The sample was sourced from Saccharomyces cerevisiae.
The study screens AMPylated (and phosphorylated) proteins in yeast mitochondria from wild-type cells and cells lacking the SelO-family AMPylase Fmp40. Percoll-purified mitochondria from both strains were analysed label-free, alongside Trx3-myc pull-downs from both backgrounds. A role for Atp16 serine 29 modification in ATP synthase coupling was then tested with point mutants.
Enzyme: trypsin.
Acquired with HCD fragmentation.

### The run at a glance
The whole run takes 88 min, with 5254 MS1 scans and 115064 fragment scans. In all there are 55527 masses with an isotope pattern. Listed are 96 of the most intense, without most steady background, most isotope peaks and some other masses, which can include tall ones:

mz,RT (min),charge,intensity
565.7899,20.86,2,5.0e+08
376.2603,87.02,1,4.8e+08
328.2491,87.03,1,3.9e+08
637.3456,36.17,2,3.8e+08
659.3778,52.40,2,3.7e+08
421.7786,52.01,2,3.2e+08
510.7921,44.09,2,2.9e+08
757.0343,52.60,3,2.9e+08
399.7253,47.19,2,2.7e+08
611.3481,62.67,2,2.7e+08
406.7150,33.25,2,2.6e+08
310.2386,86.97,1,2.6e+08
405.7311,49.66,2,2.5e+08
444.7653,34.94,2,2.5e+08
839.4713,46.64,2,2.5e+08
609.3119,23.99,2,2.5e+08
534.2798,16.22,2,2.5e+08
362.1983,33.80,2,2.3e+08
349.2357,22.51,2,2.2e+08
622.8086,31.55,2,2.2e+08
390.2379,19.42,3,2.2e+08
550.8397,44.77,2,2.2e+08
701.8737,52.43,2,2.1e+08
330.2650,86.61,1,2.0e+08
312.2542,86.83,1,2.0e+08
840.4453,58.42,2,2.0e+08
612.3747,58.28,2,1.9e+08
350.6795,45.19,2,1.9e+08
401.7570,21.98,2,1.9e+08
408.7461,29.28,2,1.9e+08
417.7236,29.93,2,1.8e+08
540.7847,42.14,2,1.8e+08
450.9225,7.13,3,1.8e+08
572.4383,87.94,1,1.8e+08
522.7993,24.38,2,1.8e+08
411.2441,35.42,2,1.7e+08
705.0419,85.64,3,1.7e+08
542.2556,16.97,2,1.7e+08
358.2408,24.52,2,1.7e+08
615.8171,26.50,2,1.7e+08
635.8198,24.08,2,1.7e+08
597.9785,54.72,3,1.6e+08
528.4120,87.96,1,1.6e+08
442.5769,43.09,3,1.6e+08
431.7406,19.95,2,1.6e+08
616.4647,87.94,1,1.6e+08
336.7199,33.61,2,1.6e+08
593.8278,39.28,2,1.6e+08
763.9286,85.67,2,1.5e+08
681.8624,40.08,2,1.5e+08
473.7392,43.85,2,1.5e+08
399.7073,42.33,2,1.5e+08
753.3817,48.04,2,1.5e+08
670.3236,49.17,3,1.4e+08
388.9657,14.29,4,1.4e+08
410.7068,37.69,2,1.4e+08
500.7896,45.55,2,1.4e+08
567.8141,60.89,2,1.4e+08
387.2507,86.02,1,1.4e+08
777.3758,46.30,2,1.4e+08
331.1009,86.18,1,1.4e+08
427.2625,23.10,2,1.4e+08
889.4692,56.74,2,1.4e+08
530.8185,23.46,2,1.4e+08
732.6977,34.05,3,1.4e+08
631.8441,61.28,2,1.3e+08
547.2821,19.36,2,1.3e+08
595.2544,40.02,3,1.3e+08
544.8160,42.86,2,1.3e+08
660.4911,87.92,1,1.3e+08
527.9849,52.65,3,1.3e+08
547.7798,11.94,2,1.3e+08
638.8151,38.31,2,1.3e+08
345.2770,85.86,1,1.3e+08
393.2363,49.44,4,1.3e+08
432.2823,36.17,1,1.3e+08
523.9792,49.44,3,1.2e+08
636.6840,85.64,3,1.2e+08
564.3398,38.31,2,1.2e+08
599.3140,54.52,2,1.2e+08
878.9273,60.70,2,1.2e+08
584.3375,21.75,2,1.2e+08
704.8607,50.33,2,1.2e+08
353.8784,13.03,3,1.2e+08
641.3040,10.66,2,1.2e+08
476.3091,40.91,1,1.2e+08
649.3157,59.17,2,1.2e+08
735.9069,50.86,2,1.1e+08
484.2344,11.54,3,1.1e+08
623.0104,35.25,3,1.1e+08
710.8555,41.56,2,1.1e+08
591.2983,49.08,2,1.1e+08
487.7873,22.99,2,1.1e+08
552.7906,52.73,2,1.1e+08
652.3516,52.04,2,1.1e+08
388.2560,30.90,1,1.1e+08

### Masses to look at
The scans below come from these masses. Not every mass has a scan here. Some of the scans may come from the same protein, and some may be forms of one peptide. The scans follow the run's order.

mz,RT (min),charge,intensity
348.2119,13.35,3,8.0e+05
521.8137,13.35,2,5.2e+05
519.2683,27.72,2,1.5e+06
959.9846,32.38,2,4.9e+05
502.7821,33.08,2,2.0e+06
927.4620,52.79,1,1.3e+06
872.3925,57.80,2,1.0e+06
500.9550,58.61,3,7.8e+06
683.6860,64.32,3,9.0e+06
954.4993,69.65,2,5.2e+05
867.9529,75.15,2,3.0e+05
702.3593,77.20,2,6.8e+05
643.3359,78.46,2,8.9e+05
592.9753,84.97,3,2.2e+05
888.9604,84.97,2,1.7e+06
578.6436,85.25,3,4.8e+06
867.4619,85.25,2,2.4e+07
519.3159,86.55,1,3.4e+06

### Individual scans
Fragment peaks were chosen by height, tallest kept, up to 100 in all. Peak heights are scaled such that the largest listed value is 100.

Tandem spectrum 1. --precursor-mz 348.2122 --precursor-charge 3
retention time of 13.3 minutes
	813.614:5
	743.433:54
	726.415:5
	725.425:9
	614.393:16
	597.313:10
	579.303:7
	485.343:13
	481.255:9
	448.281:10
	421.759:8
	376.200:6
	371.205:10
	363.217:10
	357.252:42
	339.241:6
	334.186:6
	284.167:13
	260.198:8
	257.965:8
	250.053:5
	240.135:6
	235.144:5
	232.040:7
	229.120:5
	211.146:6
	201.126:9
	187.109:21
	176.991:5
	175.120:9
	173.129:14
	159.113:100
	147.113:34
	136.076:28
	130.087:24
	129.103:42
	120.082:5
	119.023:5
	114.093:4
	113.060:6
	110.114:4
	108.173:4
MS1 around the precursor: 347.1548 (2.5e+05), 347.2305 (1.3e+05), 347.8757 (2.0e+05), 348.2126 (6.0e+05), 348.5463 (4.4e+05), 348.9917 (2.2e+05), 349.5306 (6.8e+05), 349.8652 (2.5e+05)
What it could be:
#1 LSVEEKPIK | 0.99
Protein: ATP-dependent RNA helicase SUV3, mitochondrial (SUV3, P32580)
Peak assignments:
ion	m/z
y_1-H2O	129.103
y_1-NH3	130.087
y_1	147.113
SV-CO internal	159.113
a_2	173.129
SV internal	187.109
b_2	201.126
PI internal	211.146
VE internal	229.120
y_2	260.198
y_3-H2O	339.241
y_3	357.252
y_6-H2O++	363.217
y_7++	421.759
y_4	485.343
y_5	614.393
y_6-H2O	725.425
y_6-NH3	726.415
y_6	743.433

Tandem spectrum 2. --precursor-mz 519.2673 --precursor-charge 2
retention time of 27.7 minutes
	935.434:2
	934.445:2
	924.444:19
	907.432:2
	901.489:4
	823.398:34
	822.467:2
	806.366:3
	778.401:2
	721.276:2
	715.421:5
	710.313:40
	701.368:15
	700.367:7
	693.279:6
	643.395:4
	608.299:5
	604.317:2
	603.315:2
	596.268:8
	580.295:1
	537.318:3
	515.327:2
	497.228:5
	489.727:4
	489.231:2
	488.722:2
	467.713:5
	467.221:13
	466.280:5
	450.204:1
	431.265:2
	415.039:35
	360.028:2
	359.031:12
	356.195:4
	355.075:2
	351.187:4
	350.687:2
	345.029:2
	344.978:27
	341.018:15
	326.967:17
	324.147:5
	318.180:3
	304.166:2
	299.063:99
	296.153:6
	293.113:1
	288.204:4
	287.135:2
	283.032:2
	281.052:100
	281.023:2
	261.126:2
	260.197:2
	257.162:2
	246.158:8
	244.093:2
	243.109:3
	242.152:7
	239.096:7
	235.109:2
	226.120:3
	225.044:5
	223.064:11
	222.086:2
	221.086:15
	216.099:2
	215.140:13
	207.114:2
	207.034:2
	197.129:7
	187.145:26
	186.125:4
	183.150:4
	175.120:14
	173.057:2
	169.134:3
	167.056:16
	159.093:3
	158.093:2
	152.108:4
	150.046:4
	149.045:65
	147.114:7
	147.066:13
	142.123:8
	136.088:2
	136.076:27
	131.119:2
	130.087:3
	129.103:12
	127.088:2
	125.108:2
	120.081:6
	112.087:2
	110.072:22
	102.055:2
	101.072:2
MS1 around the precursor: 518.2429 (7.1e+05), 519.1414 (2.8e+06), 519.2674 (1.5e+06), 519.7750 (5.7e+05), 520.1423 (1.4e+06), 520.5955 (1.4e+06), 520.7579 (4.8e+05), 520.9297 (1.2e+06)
What it could be:
#1 LTINEYER | 0.99
Protein: ATP-dependent RNA helicase SUV3, mitochondrial (SUV3, P32580)
Peak assignments:
ion	m/z
immonium E	102.055
immonium R-NH3	112.087
immonium Y	136.076
y_1-NH3	158.093
y_1	175.120
a_2	187.145
b_2-H2O	197.129
b_2	215.140
y_2-NH3	287.135
y_2	304.166
y_3-NH3	450.204
y_4	596.268
y_5-NH3	693.279
y_5	710.313
y_6-NH3	806.366
y_6	823.398
y_7	924.444

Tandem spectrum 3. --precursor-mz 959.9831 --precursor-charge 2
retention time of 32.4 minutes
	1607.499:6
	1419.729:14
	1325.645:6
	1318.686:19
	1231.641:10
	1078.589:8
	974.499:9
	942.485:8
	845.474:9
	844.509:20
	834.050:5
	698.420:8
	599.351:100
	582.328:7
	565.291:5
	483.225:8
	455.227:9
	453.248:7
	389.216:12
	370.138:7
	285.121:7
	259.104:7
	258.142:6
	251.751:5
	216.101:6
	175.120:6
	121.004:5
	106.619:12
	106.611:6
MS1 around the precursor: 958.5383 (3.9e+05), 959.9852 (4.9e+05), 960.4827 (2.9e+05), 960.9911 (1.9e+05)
What it could be:
#1 GNSAGLTSGTVEM(ox)VPINQK | 0.90
Protein: ATP-dependent RNA helicase SUV3, mitochondrial (SUV3, P32580)
Peak assignments:
ion	m/z
SAG internal	216.101
y_2-NH3	258.142
b_3	259.104
b_5-NH3	370.138
y_3	389.216
PINQ internal	453.248
b_6-NH3	483.225
y_5-NH3	582.328
y_5	599.351
y_6	698.420
y_8	974.499
y_11	1231.641
y_12	1318.686
y_13	1419.729

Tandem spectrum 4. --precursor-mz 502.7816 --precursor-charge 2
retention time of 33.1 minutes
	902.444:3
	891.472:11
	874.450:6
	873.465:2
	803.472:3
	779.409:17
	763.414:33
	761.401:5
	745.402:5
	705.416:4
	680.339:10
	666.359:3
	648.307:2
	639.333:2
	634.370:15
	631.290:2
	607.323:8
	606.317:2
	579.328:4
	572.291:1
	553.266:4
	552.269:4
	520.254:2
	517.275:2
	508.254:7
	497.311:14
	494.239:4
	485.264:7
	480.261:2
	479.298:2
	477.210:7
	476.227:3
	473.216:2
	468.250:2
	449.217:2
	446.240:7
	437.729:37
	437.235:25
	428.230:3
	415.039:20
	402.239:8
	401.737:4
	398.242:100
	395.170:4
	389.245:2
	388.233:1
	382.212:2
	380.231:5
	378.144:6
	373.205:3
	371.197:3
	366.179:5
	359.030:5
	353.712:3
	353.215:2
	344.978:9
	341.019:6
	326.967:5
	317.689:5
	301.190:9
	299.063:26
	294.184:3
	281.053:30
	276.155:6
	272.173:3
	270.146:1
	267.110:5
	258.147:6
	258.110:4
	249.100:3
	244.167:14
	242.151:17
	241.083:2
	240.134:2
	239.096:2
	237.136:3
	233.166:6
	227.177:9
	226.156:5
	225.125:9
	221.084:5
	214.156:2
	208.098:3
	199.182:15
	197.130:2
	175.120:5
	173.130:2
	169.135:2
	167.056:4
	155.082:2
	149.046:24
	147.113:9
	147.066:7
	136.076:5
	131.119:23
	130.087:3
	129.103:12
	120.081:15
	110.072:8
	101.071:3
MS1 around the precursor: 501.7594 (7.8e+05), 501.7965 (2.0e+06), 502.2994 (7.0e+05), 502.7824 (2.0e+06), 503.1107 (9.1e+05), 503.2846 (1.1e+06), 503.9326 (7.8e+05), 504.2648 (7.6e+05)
What it could be:
#1 IQEHVPGPK | 0.99
Protein: NADH-cytochrome b5 reductase 2 (MCR1, P36060)
Peak assignments:
ion	m/z
immonium Q	101.071
immonium H	110.072
y_1-H2O	129.103
y_1-NH3	130.087
y_1	147.113
PG internal	155.082
VP-CO internal	169.135
VP internal	197.130
a_2	214.156
b_2-NH3	225.125
y_2-H2O	226.156
HV internal	237.136
b_2	242.151
y_2	244.167
EH-H2O internal	249.100
QE internal	258.110
EH internal	267.110
y_3	301.190
y_6++	317.689
EHV internal	366.179
b_3	371.197
y_7-H2O++	373.205
y_4-H2O	380.231
y_7++	382.212
QEH internal	395.170
y_4	398.242
y_8-H2O++	437.235
y_8-NH3++	437.729
y_8++	446.240
a_4	480.261
QEHV internal	494.239
y_5	497.311
b_4	508.254
a_5	579.328
b_5	607.323
y_6	634.370
y_7-H2O	745.402
b_7	761.401
y_7	763.414
y_8-H2O	873.465
y_8-NH3	874.450
y_8	891.472

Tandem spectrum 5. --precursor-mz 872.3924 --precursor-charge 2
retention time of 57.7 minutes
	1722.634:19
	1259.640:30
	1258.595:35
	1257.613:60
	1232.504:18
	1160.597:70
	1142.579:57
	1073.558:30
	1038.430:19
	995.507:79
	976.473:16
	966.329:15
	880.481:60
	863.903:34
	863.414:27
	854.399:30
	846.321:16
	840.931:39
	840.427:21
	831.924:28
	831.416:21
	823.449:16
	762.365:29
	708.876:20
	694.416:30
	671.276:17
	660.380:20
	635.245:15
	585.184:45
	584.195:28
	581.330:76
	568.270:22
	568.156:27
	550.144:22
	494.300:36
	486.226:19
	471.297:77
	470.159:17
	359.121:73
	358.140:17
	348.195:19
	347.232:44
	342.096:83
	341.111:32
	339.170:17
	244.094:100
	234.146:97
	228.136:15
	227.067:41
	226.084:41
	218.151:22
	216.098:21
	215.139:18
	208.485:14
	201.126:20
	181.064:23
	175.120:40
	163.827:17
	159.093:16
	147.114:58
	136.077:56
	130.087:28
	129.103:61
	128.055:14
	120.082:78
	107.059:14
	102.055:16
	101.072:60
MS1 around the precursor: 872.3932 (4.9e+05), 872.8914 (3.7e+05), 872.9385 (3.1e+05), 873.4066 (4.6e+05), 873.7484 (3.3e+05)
What it could be:
#1 QDDQDFDGEISFISK | 0.99
Protein: NADH-cytochrome b5 reductase 2 (MCR1, P36060)
Peak assignments:
ion	m/z
a_1	101.072
immonium E	102.055
immonium F	120.082
y_1-H2O	129.103
y_1-NH3	130.087
y_1	147.114
IS internal	201.126
a_2	216.098
b_2-H2O	226.084
b_2-NH3	227.067
y_2	234.146
b_2	244.094
b_3-H2O	341.111
b_3-NH3	342.096
y_3	347.232
ISF internal	348.195
b_3	359.121
b_4-NH3	470.159
y_4	494.300
y_5	581.330
b_5-H2O	584.195
b_5-NH3	585.184
y_6	694.416
y_8	880.481
y_9	995.507
y_10	1142.579
y_11	1257.613

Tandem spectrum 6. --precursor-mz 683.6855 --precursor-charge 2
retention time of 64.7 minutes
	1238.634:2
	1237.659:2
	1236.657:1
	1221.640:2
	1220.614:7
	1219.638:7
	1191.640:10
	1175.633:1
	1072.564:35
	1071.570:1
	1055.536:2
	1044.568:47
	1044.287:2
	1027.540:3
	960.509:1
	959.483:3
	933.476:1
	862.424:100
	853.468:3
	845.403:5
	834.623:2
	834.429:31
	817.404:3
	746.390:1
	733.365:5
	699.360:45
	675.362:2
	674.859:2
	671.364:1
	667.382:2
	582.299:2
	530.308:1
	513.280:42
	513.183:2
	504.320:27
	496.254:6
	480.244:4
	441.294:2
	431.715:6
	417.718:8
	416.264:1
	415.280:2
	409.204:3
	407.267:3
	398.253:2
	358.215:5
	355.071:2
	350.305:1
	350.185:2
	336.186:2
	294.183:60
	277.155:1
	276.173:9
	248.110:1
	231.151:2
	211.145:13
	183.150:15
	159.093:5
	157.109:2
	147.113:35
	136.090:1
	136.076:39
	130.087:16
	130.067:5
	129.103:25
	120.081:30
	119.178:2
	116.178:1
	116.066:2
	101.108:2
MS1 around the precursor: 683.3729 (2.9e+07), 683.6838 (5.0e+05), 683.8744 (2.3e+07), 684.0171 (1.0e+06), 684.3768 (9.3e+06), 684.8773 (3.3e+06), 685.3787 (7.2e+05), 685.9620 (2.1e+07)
What it could be: unassigned

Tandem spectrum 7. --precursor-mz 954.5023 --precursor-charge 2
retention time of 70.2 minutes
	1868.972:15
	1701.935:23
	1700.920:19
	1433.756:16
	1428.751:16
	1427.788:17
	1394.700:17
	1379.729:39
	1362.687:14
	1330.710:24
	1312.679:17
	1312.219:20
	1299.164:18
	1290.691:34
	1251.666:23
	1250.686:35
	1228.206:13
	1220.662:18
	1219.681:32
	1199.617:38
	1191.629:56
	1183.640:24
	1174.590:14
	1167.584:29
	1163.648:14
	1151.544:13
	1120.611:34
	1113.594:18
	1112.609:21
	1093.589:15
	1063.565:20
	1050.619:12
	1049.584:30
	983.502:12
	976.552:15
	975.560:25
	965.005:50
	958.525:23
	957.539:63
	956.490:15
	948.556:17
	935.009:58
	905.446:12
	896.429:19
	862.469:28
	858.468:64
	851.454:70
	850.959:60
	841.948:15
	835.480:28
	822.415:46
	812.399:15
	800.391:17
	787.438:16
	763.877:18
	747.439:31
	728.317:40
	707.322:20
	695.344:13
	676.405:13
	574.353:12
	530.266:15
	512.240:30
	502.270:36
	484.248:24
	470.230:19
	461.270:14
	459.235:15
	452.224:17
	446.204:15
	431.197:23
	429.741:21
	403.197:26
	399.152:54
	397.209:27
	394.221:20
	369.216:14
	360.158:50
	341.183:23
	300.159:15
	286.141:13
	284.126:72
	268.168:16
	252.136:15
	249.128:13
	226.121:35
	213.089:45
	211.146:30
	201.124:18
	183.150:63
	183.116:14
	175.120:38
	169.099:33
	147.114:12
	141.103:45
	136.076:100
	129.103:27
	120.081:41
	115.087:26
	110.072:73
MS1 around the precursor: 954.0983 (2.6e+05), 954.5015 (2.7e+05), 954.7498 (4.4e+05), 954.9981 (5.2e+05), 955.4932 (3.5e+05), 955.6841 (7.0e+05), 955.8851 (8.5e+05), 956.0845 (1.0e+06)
What it could be: unassigned
Seems to contain ions of: APDFVESNTIFNLNTVK (2+, m/z 955.00): y_1 147.114, b_2 169.099, b_3 284.126, y_4 461.270, y_5 574.353, y_8 948.556, y_10 1163.648

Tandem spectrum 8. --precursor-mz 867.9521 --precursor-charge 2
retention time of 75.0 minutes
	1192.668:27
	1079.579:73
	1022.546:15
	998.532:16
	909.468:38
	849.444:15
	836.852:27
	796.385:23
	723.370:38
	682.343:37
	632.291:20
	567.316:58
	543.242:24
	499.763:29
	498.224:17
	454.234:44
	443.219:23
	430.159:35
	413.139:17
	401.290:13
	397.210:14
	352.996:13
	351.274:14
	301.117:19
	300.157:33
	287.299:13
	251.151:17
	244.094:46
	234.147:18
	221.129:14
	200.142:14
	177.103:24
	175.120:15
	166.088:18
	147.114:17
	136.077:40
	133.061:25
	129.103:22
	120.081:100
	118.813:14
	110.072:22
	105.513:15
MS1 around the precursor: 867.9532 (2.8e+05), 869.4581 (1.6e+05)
What it could be:
#1 DQGELIGILNN(deam)LGYSK | 0.95
Protein: NADH-cytochrome b5 reductase 2 (MCR1, P36060)
Peak assignments:
ion	m/z
y_1-H2O	129.103
immonium Y	136.077
y_1	147.114
y_2	234.147
b_2	244.094
GEL internal	300.157
b_3	301.117
y_3	397.210
b_4-NH3	413.139
b_4	430.159
y_4	454.234
b_5	543.242
y_5	567.316
y_6	682.343
y_7	796.385
y_8	909.468
y_9	1022.546
y_10	1079.579
y_11	1192.668

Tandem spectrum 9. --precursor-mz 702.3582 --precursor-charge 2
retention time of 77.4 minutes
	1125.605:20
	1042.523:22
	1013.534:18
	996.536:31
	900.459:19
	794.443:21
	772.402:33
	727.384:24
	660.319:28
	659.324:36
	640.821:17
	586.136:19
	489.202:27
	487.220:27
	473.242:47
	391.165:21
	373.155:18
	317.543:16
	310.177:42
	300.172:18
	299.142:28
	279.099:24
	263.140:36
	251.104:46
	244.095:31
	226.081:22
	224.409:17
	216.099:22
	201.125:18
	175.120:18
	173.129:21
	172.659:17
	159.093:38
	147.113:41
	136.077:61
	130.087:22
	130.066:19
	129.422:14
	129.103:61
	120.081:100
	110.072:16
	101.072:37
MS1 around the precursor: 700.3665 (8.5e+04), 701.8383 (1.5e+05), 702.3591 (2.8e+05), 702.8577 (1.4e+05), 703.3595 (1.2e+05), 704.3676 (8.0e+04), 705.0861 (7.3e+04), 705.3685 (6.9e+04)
What it could be:
#1 QDFIQLWYYK | 0.99
Protein: Genetic interactor of prohibitin 7, mitochondrial (GEP7, P53171)
Peak assignments:
ion	m/z
a_1	101.072
immonium F	120.081
y_1-H2O	129.103
y_1-NH3	130.087
immonium Y	136.077
y_1	147.113
immonium W	159.093
a_2	216.099
b_2-H2O	226.081
b_2	244.095
LW internal	300.172
y_2	310.177
b_3-H2O	373.155
b_3	391.165
y_3	473.242
b_4-NH3	487.220
y_4	659.324
b_6-H2O	727.384
y_5	772.402
y_6	900.459
y_7-NH3	996.536
y_7	1013.534

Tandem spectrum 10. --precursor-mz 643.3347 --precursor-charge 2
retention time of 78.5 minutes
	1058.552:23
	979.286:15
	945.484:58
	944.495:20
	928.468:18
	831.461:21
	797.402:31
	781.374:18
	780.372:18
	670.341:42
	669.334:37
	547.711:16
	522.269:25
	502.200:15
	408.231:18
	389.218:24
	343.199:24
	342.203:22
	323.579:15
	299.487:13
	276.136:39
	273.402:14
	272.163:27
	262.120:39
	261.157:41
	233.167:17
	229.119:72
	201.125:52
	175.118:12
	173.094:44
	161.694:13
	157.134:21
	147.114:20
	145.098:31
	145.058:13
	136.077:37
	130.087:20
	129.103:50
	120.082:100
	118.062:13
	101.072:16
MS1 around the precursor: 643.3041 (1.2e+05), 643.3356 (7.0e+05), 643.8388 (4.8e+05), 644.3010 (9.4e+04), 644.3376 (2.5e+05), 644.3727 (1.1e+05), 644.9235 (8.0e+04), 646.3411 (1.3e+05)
What it could be:
#1 LDIFQFNFNK | 0.99
Protein: ATP-dependent RNA helicase SUV3, mitochondrial (SUV3, P32580)
Peak assignments:
ion	m/z
immonium Q	101.072
immonium F	120.082
y_1-H2O	129.103
y_1-NH3	130.087
y_1	147.114
a_2	201.125
b_2	229.119
y_2	261.157
b_3	342.203
IFQ internal	389.218
y_3	408.231
y_4	522.269
y_5	669.334
y_6-NH3	780.372
y_6	797.402

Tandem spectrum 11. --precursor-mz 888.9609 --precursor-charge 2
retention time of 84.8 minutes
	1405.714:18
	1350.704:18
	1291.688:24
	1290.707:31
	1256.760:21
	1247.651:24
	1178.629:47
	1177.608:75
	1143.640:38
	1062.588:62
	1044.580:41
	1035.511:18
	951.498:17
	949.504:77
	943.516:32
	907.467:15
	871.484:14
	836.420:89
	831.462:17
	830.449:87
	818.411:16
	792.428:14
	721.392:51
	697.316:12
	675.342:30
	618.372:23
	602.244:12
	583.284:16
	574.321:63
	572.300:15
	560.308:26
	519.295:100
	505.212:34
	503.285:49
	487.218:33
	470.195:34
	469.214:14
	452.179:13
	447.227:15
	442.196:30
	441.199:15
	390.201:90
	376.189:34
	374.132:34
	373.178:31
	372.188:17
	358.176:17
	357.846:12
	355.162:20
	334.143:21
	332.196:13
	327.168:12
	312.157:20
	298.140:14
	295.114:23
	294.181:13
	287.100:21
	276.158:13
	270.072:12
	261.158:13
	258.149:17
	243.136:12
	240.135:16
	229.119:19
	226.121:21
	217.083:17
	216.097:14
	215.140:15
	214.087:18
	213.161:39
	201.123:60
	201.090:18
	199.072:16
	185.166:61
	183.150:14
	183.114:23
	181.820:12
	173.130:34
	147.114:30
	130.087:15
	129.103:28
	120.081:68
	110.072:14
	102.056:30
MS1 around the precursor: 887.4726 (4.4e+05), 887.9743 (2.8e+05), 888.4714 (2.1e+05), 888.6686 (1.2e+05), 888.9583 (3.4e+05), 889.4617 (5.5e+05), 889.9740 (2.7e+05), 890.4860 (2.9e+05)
What it could be:
#1 LSGNDLDLLDFAINEK | 0.99
Protein: Genetic interactor of prohibitin 7, mitochondrial (GEP7, P53171)
Peak assignments:
ion	m/z
immonium E	102.056
immonium F	120.081
y_1-H2O	129.103
y_1-NH3	130.087
y_1	147.114
a_2	173.130
b_2-H2O	183.114
b_2	201.123
DL internal	229.119
b_3-H2O	240.135
b_3	258.149
y_2	276.158
GND internal	287.100
DFA internal	334.143
b_4-NH3	355.162
b_4	372.188
y_3-NH3	373.178
SGND internal	374.132
LDF internal	376.189
y_3	390.201
LDFA internal	447.227
b_5-NH3	470.195
b_5	487.218
y_4	503.285
y_5	574.321
b_7-H2O	697.316
y_6	721.392
y_7-H2O	818.411
y_7	836.420
y_8	949.504
y_9-H2O	1044.580
y_9	1062.588
y_10	1177.608
y_11	1290.707
y_12	1405.714

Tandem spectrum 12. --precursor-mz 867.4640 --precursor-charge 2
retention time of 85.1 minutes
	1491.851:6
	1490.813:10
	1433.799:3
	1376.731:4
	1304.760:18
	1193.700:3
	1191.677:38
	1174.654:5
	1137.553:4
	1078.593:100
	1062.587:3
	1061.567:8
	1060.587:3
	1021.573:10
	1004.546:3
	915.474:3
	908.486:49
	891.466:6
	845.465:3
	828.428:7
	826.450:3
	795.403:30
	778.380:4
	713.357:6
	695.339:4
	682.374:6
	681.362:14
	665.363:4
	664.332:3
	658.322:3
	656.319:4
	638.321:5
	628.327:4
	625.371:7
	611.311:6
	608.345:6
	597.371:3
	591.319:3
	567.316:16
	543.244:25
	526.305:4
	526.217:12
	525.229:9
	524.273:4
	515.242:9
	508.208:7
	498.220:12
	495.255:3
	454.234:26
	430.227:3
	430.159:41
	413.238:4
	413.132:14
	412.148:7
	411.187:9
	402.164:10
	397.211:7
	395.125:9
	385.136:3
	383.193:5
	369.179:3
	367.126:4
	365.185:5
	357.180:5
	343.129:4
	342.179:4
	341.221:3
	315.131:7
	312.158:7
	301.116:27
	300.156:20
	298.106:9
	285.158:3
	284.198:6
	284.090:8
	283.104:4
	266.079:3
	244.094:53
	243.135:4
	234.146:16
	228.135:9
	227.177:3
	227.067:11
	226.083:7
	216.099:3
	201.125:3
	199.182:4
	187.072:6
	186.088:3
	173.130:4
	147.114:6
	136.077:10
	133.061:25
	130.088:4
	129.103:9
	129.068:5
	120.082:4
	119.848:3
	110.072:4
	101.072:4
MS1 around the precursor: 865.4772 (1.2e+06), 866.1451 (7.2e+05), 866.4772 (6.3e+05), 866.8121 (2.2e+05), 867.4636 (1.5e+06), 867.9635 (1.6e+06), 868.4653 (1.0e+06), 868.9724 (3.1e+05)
Compared with scan 8, this peptide measures about 0.98 Da lighter. Shared peaks include that scan's b_3, b_4, b_5, y_1, y_2, y_3, y_4 and y_5. Shifted by that mass: that scan's y_6 to 681.362, y_7 to 795.403, y_8 to 908.486, y_9 to 1021.573, y_10 to 1078.593.
What it could be:
#1 DQGELIGILNNLGYSK | 0.99
Protein: NADH-cytochrome b5 reductase 2 (MCR1, P36060)
Peak assignments:
ion	m/z
immonium Q	101.072
y_1-H2O	129.103
y_1-NH3	130.088
immonium Y	136.077
y_1	147.114
QG internal	186.088
GE internal	187.072
LI-CO internal	199.182
a_2	216.099
b_2-H2O	226.083
b_2-NH3	227.067
LI internal	227.177
LN internal	228.135
y_2	234.146
EL internal	243.135
b_2	244.094
b_3-H2O	283.104
b_3-NH3	284.090
LIG internal	284.198
NLG internal	285.158
GEL internal	300.156
b_3	301.116
QGE internal	315.131
ILN internal	341.221
LNN internal	342.179
y_3	397.211
a_4	402.164
b_4-H2O	412.148
b_4-NH3	413.132
GELI internal	413.238
b_4	430.159
y_4	454.234
b_5-H2O	525.229
b_5-NH3	526.217
b_5	543.244
y_5	567.316
b_6-H2O	638.321
y_6-NH3	664.332
y_6	681.362
b_7-H2O	695.339
b_7	713.357
y_7-NH3	778.380
y_7	795.403
y_8-NH3	891.466
y_8	908.486
y_9-NH3	1004.546
y_9	1021.573
y_10-H2O	1060.587
y_10-NH3	1061.567
y_10	1078.593
y_11-NH3	1174.654
y_11	1191.677
y_12	1304.760
y_13	1433.799
y_14	1490.813

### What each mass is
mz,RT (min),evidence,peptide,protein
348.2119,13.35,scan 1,LSVEEKPIK,SUV3
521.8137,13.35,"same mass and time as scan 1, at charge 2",LSVEEKPIK,SUV3
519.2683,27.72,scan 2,LTINEYER,SUV3
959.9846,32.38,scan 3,GNSAGLTSGTVEM(ox)VPINQK,SUV3
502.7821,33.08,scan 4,IQEHVPGPK,MCR1
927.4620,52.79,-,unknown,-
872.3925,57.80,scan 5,QDDQDFDGEISFISK,MCR1
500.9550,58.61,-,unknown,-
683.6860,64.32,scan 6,unknown,-
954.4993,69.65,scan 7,unknown,-
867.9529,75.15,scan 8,DQGELIGILNN(deam)LGYSK,MCR1
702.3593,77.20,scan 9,QDFIQLWYYK,GEP7
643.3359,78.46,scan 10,LDIFQFNFNK,SUV3
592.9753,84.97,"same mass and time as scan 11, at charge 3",LSGNDLDLLDFAINEK,GEP7
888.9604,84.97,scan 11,LSGNDLDLLDFAINEK,GEP7
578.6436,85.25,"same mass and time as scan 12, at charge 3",DQGELIGILNNLGYSK,MCR1
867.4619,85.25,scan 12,DQGELIGILNNLGYSK,MCR1
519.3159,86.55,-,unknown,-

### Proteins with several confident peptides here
- Scans 1, 2, 3 and 10: 4 peptides of ATP-dependent RNA helicase SUV3, mitochondrial (SUV3, P32580). These scans cover residues 60-69, 299-317, 373-380 and 384-392 of its 737 residues.
- Scans 4, 5, 8 and 12: 3 peptides of NADH-cytochrome b5 reductase 2 (MCR1, P36060). These scans cover residues 230-244, 247-255 and 281-296 of its 302 residues.
- Scans 9 and 11: 2 peptides of Genetic interactor of prohibitin 7, mitochondrial (GEP7, P53171). These scans cover residues 143-158 and 168-177 of its 287 residues.